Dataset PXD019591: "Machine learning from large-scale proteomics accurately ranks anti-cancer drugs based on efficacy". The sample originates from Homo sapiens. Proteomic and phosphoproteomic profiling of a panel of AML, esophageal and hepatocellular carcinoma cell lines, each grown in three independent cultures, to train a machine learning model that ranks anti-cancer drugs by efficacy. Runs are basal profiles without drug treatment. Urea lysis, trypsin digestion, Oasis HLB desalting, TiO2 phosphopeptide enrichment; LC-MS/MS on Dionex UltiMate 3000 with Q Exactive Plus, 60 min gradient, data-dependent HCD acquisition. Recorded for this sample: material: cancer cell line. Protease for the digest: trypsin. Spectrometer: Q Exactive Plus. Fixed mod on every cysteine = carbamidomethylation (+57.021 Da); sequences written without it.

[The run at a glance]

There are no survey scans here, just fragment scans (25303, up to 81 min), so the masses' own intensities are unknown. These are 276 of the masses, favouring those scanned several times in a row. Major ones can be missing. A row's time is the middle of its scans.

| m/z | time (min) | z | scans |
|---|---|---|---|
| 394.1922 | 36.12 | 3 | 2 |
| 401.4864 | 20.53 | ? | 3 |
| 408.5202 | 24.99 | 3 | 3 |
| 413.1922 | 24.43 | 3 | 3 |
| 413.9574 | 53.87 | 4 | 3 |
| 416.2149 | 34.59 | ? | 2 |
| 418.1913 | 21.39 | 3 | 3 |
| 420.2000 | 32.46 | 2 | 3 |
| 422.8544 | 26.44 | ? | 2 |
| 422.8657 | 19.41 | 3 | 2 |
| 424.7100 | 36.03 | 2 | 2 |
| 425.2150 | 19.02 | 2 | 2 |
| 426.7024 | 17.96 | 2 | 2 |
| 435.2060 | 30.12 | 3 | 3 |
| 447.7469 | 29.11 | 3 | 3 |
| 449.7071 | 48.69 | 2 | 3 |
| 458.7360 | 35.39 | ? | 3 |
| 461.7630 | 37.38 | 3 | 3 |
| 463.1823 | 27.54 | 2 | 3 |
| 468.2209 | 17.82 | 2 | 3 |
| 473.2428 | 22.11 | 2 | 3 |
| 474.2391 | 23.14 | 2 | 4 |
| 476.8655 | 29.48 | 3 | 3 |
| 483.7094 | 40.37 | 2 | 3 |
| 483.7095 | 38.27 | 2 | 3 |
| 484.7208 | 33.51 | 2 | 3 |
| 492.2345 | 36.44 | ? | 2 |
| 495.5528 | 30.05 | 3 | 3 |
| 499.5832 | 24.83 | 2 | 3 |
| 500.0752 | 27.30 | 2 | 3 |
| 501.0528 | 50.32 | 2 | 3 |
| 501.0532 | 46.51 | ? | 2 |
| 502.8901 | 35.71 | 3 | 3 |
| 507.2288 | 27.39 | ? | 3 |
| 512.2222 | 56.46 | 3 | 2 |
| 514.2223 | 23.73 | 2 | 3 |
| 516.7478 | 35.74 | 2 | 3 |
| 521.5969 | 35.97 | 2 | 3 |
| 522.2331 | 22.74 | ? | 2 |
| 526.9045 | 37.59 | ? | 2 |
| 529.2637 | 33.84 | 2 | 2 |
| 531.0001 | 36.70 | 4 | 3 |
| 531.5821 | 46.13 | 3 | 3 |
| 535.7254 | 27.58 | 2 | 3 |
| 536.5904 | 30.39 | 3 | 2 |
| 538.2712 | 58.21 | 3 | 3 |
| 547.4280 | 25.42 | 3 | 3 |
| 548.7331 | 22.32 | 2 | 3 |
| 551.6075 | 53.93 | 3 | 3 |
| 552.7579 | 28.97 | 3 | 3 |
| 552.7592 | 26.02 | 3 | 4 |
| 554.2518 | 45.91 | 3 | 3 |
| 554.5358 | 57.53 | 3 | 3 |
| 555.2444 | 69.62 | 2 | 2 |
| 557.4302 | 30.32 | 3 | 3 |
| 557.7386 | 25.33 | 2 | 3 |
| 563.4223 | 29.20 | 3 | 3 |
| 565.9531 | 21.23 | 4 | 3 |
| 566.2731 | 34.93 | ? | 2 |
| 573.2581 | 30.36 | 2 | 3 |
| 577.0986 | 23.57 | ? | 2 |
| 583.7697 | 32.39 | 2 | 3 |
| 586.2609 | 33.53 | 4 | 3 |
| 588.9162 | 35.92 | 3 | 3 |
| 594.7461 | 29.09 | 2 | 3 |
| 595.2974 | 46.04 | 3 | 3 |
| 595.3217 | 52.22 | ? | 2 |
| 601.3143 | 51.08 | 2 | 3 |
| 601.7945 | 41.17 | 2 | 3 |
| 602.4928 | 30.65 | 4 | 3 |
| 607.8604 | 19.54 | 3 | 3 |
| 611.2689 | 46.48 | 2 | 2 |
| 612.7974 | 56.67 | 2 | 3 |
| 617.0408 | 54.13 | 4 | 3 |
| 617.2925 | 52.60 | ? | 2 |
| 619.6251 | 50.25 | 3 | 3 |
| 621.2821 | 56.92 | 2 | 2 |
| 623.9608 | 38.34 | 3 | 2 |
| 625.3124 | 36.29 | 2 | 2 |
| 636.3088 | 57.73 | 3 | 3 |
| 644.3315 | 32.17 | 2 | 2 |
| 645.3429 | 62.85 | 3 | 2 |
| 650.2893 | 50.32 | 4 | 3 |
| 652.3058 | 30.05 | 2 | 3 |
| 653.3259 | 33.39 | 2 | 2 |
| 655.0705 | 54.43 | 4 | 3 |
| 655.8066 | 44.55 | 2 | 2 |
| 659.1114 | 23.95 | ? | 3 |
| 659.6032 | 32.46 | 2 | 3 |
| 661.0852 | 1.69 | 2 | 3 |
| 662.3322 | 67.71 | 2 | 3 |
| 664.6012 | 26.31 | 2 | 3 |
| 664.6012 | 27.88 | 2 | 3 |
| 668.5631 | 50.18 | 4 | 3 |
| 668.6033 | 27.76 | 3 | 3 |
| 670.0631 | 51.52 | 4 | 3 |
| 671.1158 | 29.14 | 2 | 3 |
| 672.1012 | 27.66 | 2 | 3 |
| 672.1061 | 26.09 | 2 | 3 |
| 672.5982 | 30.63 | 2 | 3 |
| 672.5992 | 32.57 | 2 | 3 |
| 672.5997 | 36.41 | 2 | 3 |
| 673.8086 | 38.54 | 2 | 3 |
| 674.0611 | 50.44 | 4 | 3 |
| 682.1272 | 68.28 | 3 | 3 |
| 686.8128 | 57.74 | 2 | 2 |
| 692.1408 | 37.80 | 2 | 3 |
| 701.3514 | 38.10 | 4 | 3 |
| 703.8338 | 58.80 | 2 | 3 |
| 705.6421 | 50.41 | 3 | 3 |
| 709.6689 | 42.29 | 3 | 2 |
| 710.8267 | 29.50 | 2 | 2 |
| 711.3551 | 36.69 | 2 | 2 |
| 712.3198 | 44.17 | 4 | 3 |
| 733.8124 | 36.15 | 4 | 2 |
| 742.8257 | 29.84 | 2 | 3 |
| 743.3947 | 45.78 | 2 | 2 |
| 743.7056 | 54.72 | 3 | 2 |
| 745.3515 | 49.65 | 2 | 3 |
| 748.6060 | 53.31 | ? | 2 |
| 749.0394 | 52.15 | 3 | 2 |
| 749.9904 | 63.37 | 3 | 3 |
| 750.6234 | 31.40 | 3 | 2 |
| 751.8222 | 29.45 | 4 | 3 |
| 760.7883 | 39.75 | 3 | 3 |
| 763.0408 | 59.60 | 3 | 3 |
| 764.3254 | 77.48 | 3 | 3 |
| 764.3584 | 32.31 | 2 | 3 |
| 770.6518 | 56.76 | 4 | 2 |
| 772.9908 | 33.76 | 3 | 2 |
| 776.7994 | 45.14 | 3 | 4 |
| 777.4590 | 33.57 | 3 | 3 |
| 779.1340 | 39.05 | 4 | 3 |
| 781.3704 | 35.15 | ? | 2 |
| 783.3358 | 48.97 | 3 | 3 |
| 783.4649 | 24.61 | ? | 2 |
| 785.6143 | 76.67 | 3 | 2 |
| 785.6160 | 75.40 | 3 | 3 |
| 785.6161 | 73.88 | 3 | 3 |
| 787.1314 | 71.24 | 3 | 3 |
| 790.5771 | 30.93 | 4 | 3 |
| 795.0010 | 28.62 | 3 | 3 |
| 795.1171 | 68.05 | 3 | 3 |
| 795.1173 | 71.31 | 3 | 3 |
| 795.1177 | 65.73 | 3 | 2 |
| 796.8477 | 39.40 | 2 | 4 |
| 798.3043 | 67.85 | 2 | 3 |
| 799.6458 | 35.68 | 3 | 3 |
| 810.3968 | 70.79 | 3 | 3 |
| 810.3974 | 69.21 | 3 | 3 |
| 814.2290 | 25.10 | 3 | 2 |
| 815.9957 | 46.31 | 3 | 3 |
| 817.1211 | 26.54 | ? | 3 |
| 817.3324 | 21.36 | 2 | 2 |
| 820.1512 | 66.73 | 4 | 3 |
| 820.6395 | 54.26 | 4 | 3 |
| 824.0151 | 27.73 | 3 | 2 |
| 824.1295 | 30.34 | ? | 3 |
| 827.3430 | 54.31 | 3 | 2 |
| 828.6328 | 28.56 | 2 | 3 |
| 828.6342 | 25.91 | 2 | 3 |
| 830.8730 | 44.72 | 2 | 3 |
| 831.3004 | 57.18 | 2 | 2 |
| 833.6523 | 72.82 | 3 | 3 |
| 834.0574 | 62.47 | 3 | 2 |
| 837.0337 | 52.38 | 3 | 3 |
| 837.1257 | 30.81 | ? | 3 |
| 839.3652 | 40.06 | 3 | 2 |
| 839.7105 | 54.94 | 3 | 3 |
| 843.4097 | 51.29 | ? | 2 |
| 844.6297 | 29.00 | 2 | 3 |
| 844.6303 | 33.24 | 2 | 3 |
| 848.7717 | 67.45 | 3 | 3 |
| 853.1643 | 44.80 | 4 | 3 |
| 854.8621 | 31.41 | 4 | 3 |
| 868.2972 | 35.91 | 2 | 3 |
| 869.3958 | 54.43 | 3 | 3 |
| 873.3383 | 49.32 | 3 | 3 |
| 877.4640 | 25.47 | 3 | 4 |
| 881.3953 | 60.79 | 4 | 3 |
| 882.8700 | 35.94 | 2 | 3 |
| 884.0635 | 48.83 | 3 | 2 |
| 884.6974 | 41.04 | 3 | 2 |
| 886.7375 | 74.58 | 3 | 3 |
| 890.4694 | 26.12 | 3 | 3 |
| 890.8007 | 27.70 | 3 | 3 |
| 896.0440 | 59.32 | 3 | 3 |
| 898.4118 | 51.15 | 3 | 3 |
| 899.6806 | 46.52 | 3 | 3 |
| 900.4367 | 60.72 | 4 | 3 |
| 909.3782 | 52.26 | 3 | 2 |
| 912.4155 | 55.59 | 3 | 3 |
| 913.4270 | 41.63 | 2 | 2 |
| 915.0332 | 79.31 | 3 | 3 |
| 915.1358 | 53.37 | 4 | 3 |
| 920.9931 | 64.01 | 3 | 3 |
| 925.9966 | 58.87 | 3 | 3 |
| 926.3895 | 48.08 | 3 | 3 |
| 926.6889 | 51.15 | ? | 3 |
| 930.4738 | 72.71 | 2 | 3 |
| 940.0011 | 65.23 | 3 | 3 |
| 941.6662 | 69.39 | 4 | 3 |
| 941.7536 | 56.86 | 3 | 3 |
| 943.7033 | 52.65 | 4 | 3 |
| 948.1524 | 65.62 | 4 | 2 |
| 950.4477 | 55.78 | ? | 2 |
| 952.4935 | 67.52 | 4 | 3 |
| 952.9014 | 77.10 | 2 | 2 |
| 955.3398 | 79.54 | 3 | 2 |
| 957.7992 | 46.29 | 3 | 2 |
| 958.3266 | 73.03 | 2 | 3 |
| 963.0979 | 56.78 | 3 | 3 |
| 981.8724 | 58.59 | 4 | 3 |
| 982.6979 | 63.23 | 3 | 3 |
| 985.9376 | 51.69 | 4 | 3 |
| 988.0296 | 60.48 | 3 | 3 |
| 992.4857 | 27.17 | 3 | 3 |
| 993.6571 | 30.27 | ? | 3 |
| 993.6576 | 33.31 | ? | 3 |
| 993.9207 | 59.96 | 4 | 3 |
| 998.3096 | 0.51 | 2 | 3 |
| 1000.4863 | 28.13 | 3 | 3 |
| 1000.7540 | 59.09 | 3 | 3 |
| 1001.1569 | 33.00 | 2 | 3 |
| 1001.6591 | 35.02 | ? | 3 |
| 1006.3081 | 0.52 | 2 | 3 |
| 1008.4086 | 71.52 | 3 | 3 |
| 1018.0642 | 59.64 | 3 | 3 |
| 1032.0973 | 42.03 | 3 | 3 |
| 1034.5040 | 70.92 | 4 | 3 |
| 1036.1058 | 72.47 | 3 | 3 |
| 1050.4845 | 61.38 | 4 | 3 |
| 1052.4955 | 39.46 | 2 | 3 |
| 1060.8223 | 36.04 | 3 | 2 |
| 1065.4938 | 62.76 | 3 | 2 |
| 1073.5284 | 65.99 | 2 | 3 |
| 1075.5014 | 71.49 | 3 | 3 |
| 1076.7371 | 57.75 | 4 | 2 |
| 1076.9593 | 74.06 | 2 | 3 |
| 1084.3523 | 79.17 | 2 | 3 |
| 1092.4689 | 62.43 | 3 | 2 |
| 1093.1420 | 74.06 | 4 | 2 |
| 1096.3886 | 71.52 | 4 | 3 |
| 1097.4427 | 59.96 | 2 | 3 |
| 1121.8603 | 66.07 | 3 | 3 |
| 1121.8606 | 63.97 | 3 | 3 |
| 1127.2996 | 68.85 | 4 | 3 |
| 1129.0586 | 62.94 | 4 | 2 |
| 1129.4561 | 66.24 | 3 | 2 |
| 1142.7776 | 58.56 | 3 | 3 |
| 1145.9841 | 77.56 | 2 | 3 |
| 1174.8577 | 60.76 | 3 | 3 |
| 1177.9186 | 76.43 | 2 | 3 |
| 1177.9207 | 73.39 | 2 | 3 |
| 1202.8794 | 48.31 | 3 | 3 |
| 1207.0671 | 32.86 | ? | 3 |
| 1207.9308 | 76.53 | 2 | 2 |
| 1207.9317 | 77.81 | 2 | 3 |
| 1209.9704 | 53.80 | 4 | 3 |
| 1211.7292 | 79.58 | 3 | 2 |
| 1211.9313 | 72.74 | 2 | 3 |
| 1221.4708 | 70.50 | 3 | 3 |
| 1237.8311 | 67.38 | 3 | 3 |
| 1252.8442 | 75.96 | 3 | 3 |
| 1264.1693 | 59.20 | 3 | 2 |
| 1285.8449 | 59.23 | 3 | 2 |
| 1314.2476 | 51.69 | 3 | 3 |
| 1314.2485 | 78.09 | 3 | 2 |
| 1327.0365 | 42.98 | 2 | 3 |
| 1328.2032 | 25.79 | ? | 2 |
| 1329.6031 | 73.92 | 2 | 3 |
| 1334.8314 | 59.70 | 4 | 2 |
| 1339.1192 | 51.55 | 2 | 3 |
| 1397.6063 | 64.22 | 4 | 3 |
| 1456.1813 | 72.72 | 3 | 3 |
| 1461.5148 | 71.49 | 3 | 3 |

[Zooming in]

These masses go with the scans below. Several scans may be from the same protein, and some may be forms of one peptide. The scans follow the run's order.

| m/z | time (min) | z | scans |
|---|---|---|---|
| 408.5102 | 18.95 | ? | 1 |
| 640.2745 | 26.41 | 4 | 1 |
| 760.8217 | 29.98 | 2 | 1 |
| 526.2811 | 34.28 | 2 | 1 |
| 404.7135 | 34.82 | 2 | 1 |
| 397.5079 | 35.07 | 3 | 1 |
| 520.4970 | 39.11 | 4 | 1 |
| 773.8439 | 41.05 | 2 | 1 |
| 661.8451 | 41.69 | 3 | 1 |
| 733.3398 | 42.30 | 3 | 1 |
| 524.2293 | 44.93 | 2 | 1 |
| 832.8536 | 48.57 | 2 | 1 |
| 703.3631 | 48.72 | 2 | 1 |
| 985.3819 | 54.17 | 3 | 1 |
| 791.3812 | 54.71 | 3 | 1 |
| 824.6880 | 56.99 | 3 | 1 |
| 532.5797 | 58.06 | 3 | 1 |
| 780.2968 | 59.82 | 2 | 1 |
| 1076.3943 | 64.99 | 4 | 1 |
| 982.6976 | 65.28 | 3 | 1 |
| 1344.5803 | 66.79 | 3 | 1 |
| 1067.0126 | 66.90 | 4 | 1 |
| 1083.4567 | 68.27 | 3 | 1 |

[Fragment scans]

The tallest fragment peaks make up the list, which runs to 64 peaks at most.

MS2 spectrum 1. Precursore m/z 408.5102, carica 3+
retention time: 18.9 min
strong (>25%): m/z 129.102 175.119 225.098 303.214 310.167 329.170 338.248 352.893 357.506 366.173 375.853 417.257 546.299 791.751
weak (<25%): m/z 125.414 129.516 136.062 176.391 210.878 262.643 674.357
Best match: SHS(ph)SAQENKR
Probability correct: 50%
Other possibilities: SHSS(ph)AQENKR, probability 40%; S(ph)HSSAQENKR, probability 5%
Source protein: Dual specificity protein kinase CLK1 (CLK1, P49759)
Annotated peaks (best match):
y1	175.12
b2	225.10
y2	303.21
y5-NH3^2	329.17
precursor-H3PO4^3	375.85
y3	417.26
y4	546.30
y5	674.36

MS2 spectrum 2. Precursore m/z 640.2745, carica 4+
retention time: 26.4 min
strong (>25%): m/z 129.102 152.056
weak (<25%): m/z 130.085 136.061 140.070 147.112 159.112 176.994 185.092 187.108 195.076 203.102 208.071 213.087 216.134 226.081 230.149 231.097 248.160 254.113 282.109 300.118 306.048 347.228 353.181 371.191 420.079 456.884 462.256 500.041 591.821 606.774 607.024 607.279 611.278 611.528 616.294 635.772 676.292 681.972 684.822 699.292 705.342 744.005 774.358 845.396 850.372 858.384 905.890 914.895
Best match: ETSVSKEDTDHEEKAS(ph)NEDVTK
Probability correct: 99%
Source protein: PC4 and SFRS1-interacting protein (PSIP1, O75475)
Annotated peaks:
y1-H2O	129.10
y1-NH3	130.09
y1	147.11
a2	203.10
b2-H2O	213.09
y2-H2O	230.15
b2	231.10
y2	248.16
b3-H2O	300.12
y3	347.23
y6^2	353.18
y4	462.26
y11-H3PO4^2	616.29
precursor-H2O^4	635.77
y12-H3PO4^2	684.82
y6	705.34
y7-H3PO4	774.36
y8-H3PO4	845.40
y15-H3PO4^2	850.37
b8-H2O	858.38
y16-H3PO4^2	914.90

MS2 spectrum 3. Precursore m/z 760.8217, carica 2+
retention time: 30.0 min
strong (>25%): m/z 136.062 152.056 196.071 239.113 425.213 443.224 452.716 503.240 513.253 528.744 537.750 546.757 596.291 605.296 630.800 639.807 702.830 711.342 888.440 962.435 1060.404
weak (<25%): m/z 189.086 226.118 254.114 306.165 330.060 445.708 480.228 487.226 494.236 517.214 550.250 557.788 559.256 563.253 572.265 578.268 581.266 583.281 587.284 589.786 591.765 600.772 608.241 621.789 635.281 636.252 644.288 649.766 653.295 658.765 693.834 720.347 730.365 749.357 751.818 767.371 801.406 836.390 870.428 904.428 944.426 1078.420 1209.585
Best match: GSS(ph)PSHSATSVHTSV
Probability correct: 95%
Source protein: Phosphatidylinositol-3-phosphate phosphatase MTMR1 (MTMR1, Q13613)
Annotated peaks:
y3	306.17
y4-H2O	425.21
y4	443.22
y10^2	513.25
b12-H3PO4^2	559.26
PSHSAT internal	581.27
y12-H2O^2	596.29
y12^2	605.30
b12^2	608.24
y13-H3PO4^2	639.81
b13-H2O^2	649.77
b14-H3PO4^2	653.30
b13^2	658.77
y7	730.37
precursor-H2O^2	751.82
y8	801.41
y9-H2O	870.43
y9	888.44
b11-H2O	1060.40
b11	1078.42
y12	1209.59

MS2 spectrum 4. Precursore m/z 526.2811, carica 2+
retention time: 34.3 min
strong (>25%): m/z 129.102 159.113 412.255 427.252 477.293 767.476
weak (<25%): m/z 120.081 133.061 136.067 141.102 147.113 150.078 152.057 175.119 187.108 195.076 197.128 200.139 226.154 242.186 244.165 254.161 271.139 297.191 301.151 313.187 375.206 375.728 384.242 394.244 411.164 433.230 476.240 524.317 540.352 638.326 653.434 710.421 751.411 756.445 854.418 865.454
Best match: SVNLKVS(ph)PK
Probability correct: 99%
Source protein: PC4 and SFRS1-interacting protein (PSIP1, O75475)
Annotated peaks:
y1-H2O	129.10
y1	147.11
a2	159.11
b2	187.11
y2-H2O	226.15
LK internal	242.19
y2	244.17
b3	301.15
y3-H3PO4	313.19
y7-H3PO4^2	384.24
y3	411.16
y4-H3PO4	412.26
y7^2	433.23
precursor-H3PO4^2	477.29
b5-H2O	524.32
y5-H3PO4	540.35
y5	638.33
y6-H3PO4	653.43
b7-H3PO4	710.42
y6	751.41
y7-H3PO4	767.48
y7	865.45

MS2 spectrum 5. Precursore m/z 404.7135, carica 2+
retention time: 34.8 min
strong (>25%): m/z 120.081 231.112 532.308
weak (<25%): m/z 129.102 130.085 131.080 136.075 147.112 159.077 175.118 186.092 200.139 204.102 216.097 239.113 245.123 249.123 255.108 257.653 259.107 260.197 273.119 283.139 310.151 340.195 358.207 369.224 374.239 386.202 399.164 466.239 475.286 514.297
Best match: EFGTNIK
Probability correct: 98%
Source protein: Endoplasmin (HSP90B1, P14625) (or a close relative)
Annotated peaks:
immonium F	120.08
y1-H2O	129.10
y1-NH3	130.09
GT-CO internal	131.08
y1	147.11
GT internal	159.08
TN internal	216.10
a2	249.12
GTN-H2O internal	255.11
y5-H2O^2	257.65
b2-H2O	259.11
y2	260.20
GTN internal	273.12
y6^2	340.20
y3	374.24
GTNI internal	386.20
y4	475.29
y5-H2O	514.30
y5	532.31

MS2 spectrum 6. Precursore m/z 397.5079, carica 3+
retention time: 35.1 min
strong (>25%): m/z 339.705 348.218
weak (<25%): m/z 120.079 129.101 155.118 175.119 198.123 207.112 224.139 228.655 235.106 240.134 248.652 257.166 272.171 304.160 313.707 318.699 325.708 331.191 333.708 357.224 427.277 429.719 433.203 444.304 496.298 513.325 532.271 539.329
Best match: SFS(ph)KEVEER
Probability correct: 90%
Source protein: Eukaryotic translation initiation factor 4 gamma 1 (EIF4G1, Q04637)
Annotated peaks:
immonium F	120.08
y1	175.12
a2	207.11
b2	235.11
y2	304.16
y7-H3PO4^2	429.72
y3	433.20
y4	532.27

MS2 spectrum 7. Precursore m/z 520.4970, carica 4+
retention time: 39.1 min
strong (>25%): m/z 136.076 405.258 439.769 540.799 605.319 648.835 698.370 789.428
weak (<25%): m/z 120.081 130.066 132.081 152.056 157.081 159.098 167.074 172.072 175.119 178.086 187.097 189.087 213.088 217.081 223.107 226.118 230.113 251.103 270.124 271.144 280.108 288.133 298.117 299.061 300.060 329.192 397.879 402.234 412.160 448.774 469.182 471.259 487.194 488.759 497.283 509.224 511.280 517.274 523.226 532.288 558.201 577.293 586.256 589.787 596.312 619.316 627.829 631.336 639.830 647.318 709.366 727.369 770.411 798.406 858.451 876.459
Best match: EWNGVVSESDS(ph)PVKRPGR
Probability correct: 99%
Source protein: DNA ligase 1 (LIG1, P18858)
Annotated peaks:
NG internal	172.07
y1	175.12
SE-CO internal	189.09
SE internal	217.08
a2	288.13
b2-H2O	298.12
y3	329.19
y7^2	405.26
b3-H2O	412.16
y8-H3PO4^2	439.77
b4-H2O	469.18
b4	487.19
y8^2	488.76
y9-H3PO4^2	497.28
y10-H3PO4^2	540.80
b5	586.26
y10^2	589.79
y11-H3PO4^2	605.32
y12-H3PO4^2	648.84
y13-H3PO4^2	698.37

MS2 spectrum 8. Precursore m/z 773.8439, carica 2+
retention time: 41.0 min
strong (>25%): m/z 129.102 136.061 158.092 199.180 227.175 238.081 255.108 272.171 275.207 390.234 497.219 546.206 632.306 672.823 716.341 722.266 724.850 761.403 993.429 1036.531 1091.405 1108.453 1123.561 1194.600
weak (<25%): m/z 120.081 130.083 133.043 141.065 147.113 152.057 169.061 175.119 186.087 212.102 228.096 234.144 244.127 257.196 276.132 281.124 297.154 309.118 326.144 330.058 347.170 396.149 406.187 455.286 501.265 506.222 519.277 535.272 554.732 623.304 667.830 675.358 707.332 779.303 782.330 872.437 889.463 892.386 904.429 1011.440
Best match: NAS(ph)ASFQELEDKK
Probability correct: 99%
Source protein: DnaJ homolog subfamily C member 2 (DNAJC2, Q99543)
Annotated peaks:
immonium F	120.08
y1-H2O	129.10
y1	147.11
a2	158.09
b2-NH3	169.06
b2	186.09
b3-H3PO4	255.11
y2-H2O	257.20
y2	275.21
b4-H3PO4	326.14
y3	390.23
y4-H2O	501.27
y4	519.28
y12-H3PO4^2	667.83
precursor-H3PO4^2	724.85
y6	761.40
y7-NH3	872.44
y7	889.46
y8	1036.53
y9	1123.56
y10	1194.60

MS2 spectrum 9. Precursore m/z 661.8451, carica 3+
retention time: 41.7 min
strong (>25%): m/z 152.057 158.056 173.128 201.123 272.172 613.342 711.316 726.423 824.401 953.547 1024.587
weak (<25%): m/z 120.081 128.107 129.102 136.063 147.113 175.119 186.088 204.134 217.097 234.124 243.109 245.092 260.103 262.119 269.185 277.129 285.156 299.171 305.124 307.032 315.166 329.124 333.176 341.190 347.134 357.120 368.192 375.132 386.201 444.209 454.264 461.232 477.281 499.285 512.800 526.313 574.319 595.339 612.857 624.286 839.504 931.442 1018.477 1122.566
Best match: not identified

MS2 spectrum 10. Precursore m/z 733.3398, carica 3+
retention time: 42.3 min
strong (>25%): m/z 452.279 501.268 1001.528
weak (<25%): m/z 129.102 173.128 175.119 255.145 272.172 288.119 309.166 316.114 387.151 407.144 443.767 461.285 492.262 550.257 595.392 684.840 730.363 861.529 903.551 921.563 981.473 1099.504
Best match: unidentified

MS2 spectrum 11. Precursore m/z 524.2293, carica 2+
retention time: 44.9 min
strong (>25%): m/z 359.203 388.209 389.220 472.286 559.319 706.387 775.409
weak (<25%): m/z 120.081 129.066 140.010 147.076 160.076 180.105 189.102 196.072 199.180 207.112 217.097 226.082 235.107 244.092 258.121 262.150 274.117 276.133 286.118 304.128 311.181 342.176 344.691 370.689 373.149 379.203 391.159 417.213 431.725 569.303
Best match: SSS(ph)FSLPSR
Probability correct: 95%
Source protein: Protein FAM53B (FAM53B, Q14153)
Annotated peaks:
immonium F	120.08
a2	147.08
FS-CO internal	207.11
FS-H2O internal	217.10
FS internal	235.11
b3-H3PO4	244.09
y2	262.15
y3-NH3	342.18
y6-H2O^2	344.69
y3	359.20
y7-H3PO4^2	388.21
b4-H3PO4	391.16
y8-H3PO4^2	431.73
y4	472.29
y5	559.32
y6	706.39
y7-H3PO4	775.41

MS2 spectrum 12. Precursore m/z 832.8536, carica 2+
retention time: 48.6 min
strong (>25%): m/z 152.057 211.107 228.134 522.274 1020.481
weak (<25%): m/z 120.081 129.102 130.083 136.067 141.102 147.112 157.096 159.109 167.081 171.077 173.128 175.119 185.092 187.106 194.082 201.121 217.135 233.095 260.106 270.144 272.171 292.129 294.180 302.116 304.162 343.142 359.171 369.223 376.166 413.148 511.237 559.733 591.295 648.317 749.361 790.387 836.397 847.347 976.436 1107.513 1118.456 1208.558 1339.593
Best match: VQMTSPSSTGS(ph)PMFK
Probability correct: 99%
Source protein: Nuclear pore complex protein Nup153 (NUP153, P49790)
Annotated peaks:
immonium F	120.08
y1-H2O	129.10
y1	147.11
SP-CO internal	157.10
SP-H2O internal	167.08
SP internal	185.09
b2-NH3	211.11
b2	228.13
MT internal	233.10
QM internal	260.11
y2	294.18
b3	359.17
PMF internal	376.17
y4	522.27
y10^2	559.73
y5-H3PO4	591.30
y6-H3PO4	648.32
y7-H3PO4	749.36
y8-H3PO4	836.40
y7	847.35
b10	976.44
y10-H3PO4	1020.48
y11-H3PO4	1107.51
y10	1118.46
y12-H3PO4	1208.56
y13-H3PO4	1339.59

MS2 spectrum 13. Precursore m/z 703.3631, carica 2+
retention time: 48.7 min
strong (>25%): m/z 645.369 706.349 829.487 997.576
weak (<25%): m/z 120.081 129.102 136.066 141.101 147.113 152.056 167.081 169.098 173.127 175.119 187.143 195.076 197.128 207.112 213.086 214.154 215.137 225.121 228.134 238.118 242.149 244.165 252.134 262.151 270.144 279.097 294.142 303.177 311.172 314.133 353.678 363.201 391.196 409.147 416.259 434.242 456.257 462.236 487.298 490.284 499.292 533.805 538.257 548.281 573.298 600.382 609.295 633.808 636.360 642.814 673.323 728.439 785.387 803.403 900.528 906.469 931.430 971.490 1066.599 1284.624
Best match: QLS(ph)PATQLAIQR
Probability correct: 99%
Source protein: Uncharacterized protein C14orf93 (C14orf93, Q9H972)
Annotated peaks:
y1	175.12
a2	214.15
b2-NH3	225.12
b2	242.15
PAT-H2O internal	252.13
PAT internal	270.14
y2	303.18
b3-H3PO4	311.17
b3	409.15
y3	416.26
y4	487.30
y9-H2O^2	490.28
y9^2	499.29
y10-H3PO4^2	533.81
y5	600.38
y6	728.44
y7	829.49
y8	900.53
y9	997.58
y10-H3PO4	1066.60

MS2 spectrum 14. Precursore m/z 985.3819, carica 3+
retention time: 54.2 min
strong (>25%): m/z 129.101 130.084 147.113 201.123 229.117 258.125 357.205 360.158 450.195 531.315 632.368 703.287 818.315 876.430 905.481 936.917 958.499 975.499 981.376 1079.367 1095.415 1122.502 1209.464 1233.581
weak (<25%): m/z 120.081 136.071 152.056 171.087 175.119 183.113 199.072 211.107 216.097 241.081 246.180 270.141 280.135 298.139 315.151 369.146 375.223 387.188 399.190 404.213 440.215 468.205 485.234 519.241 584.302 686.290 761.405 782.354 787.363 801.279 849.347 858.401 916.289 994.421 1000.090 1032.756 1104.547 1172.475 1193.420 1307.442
Best match: VEMMSEAALNGNGDDLNNYDS(ph)DDQEK
Probability correct: 90%
Source protein: CAP-Gly domain-containing linker protein 1 (CLIP1, P30622)
Annotated peaks:
y1-H2O	129.10
y1-NH3	130.08
y1	147.11
a2	201.12
b2-H2O	211.11
b2	229.12
b3	360.16
y3-NH3	387.19
y3	404.21
y4	519.24
y6-H3PO4	703.29
y7-H3PO4	818.32
b8	849.35
y7	916.29
y8-H3PO4	981.38
y8	1079.37
y9-H3PO4	1095.42
y10-H3PO4	1209.46
y10	1307.44

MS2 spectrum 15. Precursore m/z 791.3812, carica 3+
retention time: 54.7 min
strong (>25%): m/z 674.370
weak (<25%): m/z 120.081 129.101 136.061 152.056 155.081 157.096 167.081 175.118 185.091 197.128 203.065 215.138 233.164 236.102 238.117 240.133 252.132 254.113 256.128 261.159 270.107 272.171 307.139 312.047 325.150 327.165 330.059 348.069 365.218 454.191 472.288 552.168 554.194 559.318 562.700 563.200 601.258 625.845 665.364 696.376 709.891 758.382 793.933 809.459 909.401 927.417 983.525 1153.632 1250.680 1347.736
Best match: SPS(ph)AEFSPAAPPGISSIHSPSLR
Probability correct: 55%
Other possibilities: S(ph)PSAEFSPAAPPGISSIHSPSLR, probability 40%
Source protein: Zinc finger FYVE domain-containing protein 26 (ZFYVE26, Q68DK2)
Annotated peaks (best match):
immonium F	120.08
PG internal	155.08
a2	157.10
b2-H2O	167.08
y1	175.12
b2	185.09
SPA-H2O internal	238.12
PAA internal	240.13
PPG internal	252.13
b3-H3PO4	254.11
SPA internal	256.13
b4-H3PO4	325.15
SPAA internal	327.17
PPGI internal	365.22
b5-H3PO4	454.19
y4	472.29
b5	552.17
y5	559.32
b6-H3PO4	601.26
y12^2	625.85
y13-H2O^2	665.36
y13^2	674.37
y6	696.38
y14^2	709.89
y16^2	793.93
y7	809.46
b10-H3PO4	927.42
y9	983.53
y11	1153.63
y12	1250.68
y13	1347.74

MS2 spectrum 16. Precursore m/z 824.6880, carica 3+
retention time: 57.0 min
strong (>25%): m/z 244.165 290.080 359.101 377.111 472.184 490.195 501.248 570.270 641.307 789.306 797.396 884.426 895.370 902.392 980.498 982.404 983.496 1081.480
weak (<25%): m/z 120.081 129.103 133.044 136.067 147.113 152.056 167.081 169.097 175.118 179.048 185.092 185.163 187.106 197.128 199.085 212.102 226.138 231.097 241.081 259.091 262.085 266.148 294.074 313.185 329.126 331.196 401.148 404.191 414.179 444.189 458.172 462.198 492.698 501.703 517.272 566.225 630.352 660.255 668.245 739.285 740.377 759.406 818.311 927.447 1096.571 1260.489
Best match: CESIPACTTEELVSGVAS(ph)PCPK
Probability correct: 99%
Source protein: CASP8-associated protein 2 (CASP8AP2, Q9UKL3)
Annotated peaks:
y1-H2O	129.10
a1	133.04
y1	147.11
PA internal	169.10
VS internal	187.11
TE internal	231.10
EE-H2O internal	241.08
y2	244.17
EE internal	259.09
a2	262.09
b2	290.08
PAC internal	329.13
b3-H2O	359.10
b3	377.11
y3	404.19
a4	462.20
b4-H2O	472.18
b4	490.20
y4	501.25
y5-H3PO4	570.27
y6-H3PO4	641.31
y5	668.25
y6	739.29
y7-H3PO4	740.38
y8-H3PO4	797.40
b7	818.31
y9-H3PO4	884.43
y8	895.37
y9	982.40
y10-H3PO4	983.50
y10	1081.48
y11-H3PO4	1096.57
b11-H2O	1260.49

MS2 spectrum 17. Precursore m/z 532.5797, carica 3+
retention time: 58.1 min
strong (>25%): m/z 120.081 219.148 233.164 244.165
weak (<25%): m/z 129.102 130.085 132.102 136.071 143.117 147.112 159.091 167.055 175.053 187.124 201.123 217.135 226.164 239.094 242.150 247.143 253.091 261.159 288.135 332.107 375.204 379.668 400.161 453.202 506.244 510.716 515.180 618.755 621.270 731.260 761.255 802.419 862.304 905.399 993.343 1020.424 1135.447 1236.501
Best match: VFITDDFHDMMPK
Probability correct: 99%
Source protein: Endoplasmin (HSP90B1, P14625)
Annotated peaks:
immonium F	120.08
y1-H2O	129.10
y1-NH3	130.09
y1	147.11
a2	219.15
FI-CO internal	233.16
y2	244.17
b2	247.14
HD internal	253.09
FI internal	261.16
TDD internal	332.11
y3	375.20
y6^2	379.67
DFH internal	400.16
y7^2	453.20
y4	506.24
y8^2	510.72
y10^2	618.76
y5	621.27
y7	905.40
y8	1020.42
y9	1135.45
y10	1236.50

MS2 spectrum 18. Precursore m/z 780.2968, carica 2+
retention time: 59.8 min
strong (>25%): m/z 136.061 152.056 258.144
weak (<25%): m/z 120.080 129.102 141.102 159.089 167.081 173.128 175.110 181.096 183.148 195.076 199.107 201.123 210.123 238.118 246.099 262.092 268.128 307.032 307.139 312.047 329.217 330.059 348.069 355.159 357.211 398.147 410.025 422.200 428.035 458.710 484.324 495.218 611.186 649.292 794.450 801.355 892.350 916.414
Best match: SLGVPAGEAS(ph)PGCT(ph)P
Probability correct: 90%
Source protein: Copine-7 (CPNE7, Q9UBL6)
Annotated peaks:
a2	173.13
y2-H3PO4	199.11
b2	201.12
b3	258.14
a4	329.22
PAGE internal	355.16
b4	357.21
y5	611.19

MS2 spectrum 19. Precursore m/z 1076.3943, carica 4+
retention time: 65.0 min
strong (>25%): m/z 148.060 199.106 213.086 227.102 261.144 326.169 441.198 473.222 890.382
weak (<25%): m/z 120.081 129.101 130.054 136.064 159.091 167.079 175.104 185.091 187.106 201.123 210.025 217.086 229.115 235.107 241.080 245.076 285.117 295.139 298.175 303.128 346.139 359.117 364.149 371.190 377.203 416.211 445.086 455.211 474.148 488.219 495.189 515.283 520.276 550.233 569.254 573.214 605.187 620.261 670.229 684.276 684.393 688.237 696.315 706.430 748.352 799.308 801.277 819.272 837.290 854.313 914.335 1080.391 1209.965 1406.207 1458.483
Best match: FSEMMNNMGGDEDVDLPEVDGADDDSQDS(ph)DDEKM(ox)PDLE
Probability correct: 60%
Other possibilities: FSEMMNNMGGDEDVDLPEVDGADDDS(ph)QDSDDEKM(ox)PDLE, probability 25%
Source protein: Prostaglandin E synthase 3 (PTGES3, Q15185)
Annotated peaks (best match):
immonium F	120.08
y1	148.06
b2	235.11
y2	261.14
DLP internal	326.17
b3-H2O	346.14
GGDE internal	359.12
b3	364.15
PEVD internal	441.20
y4-H2O	455.21
y4	473.22
KM(ox)PD internal	488.22
b4	495.19
PEVDGA internal	569.25
y5	620.26
y6	748.35
b7-NH3	837.29
b7	854.31
b13	1458.48

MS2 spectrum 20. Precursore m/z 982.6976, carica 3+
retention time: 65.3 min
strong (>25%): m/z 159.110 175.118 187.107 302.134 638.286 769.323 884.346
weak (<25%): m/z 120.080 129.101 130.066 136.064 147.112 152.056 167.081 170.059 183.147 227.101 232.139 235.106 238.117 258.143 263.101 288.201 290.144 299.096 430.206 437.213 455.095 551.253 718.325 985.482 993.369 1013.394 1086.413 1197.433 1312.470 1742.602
Best match: SVDFNNWKDWEDDS(ph)DEDMSNFDR
Probability correct: 99%
Source protein: Prostaglandin E synthase 3 (PTGES3, Q15185)
Annotated peaks:
immonium F	120.08
a2	159.11
y1	175.12
b2	187.11
DF-CO internal	235.11
DF internal	263.10
y2	290.14
b3	302.13
WKD internal	430.21
y3	437.21
y4	551.25
y5	638.29
y6	769.32
y7	884.35
y16-H3PO4^2	993.37
y8	1013.39
y17-H3PO4^2	1086.41
y10-H3PO4	1197.43
y11-H3PO4	1312.47
y14-H3PO4	1742.60

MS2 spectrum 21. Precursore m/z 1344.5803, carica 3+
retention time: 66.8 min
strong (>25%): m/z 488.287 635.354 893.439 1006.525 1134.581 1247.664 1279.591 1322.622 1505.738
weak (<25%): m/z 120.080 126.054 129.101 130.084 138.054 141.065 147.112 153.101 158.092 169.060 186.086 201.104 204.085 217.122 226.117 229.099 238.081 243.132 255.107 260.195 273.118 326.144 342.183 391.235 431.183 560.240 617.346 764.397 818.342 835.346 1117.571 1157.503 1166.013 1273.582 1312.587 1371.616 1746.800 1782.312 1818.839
Best match: NASASFQELEDKKELS(ph)EES(ph)EDEELQLEEFPMLK
Probability correct: 98%
Source protein: DnaJ homolog subfamily C member 2 (DNAJC2, Q99543)
Annotated peaks:
immonium F	120.08
y1-H2O	129.10
y1-NH3	130.08
y1	147.11
a2	158.09
b2-NH3	169.06
b2	186.09
PM-CO internal	201.10
PM internal	229.10
EL internal	243.13
b3-H2O	255.11
y2	260.20
b3	273.12
b4-H2O	326.14
PML internal	342.18
y3	391.24
b5	431.18
y4	488.29
b6-H2O	560.24
y5	635.35
y6	764.40
b8	835.35
y7	893.44
y8	1006.53
y9	1134.58
y10	1247.66
y22-H3PO4^2	1371.62
y12	1505.74
y15-H3PO4	1818.84

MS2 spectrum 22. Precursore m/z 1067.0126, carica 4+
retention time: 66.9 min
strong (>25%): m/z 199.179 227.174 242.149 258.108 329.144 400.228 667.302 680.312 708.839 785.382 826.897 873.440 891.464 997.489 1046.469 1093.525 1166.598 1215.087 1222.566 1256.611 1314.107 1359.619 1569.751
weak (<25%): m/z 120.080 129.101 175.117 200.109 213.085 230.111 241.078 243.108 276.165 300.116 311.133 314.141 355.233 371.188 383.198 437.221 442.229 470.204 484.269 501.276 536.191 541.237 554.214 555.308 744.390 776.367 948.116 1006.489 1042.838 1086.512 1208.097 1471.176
Best match: ILQEAQNLMALTNVDT(ph)PLKGGLNT(ph)PLHESDFSGVTPQR
Probability correct: 60%
Other possibilities: ILQEAQNLMALT(ph)NVDTPLKGGLNT(ph)PLHESDFSGVTPQR, probability 25%
Source protein: Cell division cycle 5-like protein (CDC5L, Q99459)
Annotated peaks (best match):
immonium F	120.08
y1	175.12
a2	199.18
b2	227.17
QE-CO internal	230.11
LQ internal	242.15
QN internal	243.11
QE internal	258.11
QEA-H2O internal	311.13
QEA internal	329.14
b3	355.23
LQE internal	371.19
y3-NH3	383.20
y3	400.23
LQEA internal	442.23
b4	484.27
y4	501.28
b5	555.31
y12^2	680.31
y7	744.39
y14-H2O^2	776.37
y14^2	785.38
y15-H3PO4^2	826.90
y8-H2O	873.44
y8	891.46
y19-H3PO4^2	997.49
y9	1006.49
y19^2	1046.47
y10	1093.53
y22-H3PO4^2	1166.60
y11	1222.57
y12	1359.62
y14	1569.75

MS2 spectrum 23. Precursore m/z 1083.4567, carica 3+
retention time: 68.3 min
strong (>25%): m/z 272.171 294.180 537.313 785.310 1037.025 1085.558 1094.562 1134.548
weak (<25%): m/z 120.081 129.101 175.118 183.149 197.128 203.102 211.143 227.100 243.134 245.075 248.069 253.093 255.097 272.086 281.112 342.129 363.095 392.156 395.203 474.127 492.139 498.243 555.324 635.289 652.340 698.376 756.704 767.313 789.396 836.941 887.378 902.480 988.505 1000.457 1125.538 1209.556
Best match: SCDEPLT(ph)PPPHS(ph)PTSMLQLIHDPVS(ph)PR
Probability correct: 80%
Source protein: Lysine-specific demethylase 2A (KDM2A, Q9Y2K7), if the peptide is right
Annotated peaks:
y1	175.12
PL-CO internal	183.15
PV internal	197.13
PL internal	211.14
EP internal	227.10
DE internal	245.08
b2	248.07
HD internal	253.09
y2	272.17
DEP internal	342.13
b3	363.10
PLT(ph) internal	392.16
y7-H3PO4^2	395.20
b4-H2O	474.13
b4	492.14
y5-H3PO4	537.31
y5	635.29
y6-H3PO4	652.34
b7-H3PO4	785.31
y7-H3PO4	789.40
y15-H3PO4^2	836.94
y7	887.38
y8-H3PO4	902.48
y8	1000.46
y20-H3PO4^2	1134.55

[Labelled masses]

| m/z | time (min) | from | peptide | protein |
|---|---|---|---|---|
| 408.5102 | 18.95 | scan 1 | SHS(ph)SAQENKR (site uncertain) | CLK1 |
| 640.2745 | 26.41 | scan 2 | ETSVSKEDTDHEEKAS(ph)NEDVTK | PSIP1 |
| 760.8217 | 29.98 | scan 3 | GSS(ph)PSHSATSVHTSV | MTMR1 |
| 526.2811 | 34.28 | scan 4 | SVNLKVS(ph)PK | PSIP1 |
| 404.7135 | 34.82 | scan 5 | EFGTNIK | HSP90B1 (or a close relative) |
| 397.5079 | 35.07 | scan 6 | SFS(ph)KEVEER | EIF4G1 |
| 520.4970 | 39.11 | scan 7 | EWNGVVSESDS(ph)PVKRPGR | LIG1 |
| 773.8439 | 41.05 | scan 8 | NAS(ph)ASFQELEDKK | DNAJC2 |
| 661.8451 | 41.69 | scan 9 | unassigned | - |
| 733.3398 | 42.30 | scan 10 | unassigned | - |
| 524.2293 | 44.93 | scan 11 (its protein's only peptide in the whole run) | SSS(ph)FSLPSR | FAM53B (rests on one peptide) |
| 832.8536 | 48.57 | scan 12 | VQMTSPSSTGS(ph)PMFK | NUP153 |
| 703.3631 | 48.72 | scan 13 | QLS(ph)PATQLAIQR | C14orf93 |
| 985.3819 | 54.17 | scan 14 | VEMMSEAALNGNGDDLNNYDS(ph)DDQEK | CLIP1 |
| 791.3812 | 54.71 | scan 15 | SPS(ph)AEFSPAAPPGISSIHSPSLR (site uncertain) | ZFYVE26 |
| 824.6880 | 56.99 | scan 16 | CESIPACTTEELVSGVAS(ph)PCPK | CASP8AP2 |
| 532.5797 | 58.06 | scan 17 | VFITDDFHDMMPK | HSP90B1 |
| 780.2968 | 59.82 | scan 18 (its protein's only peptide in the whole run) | SLGVPAGEAS(ph)PGCT(ph)P | CPNE7 (rests on one peptide) |
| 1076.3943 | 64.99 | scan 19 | FSEMMNNMGGDEDVDLPEVDGADDDSQDS(ph)DDEKM(ox)PDLE (site uncertain) | PTGES3 |
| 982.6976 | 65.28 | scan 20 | SVDFNNWKDWEDDS(ph)DEDMSNFDR | PTGES3 |
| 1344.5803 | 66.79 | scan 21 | NASASFQELEDKKELS(ph)EES(ph)EDEELQLEEFPMLK | DNAJC2 |
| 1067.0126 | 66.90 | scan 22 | ILQEAQNLMALTNVDT(ph)PLKGGLNT(ph)PLHESDFSGVTPQR (site uncertain) | CDC5L |
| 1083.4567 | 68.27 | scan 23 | SCDEPLT(ph)PPPHS(ph)PTSMLQLIHDPVS(ph)PR (uncertain) | KDM2A, if the peptide is right |

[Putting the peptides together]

- Scans 2 and 4: 2 peptides of PC4 and SFRS1-interacting protein (PSIP1, O75475). These scans cover residues 114-135 and 171-179 of its 530 residues.
- Scans 5 and 17: 2 peptides of Endoplasmin (HSP90B1, P14625). These scans cover residues 416-428 and 487-493 of its 803 residues. 1 of the peptides could also come from a close relative.
- Scans 8 and 21: 2 peptides of DnaJ homolog subfamily C member 2 (DNAJC2, Q99543). These scans cover residues 45-77 of its 621 residues.
- Scans 19 and 20: 2 peptides of Prostaglandin E synthase 3 (PTGES3, Q15185). These scans cover residues 100-160 of its 160 residues.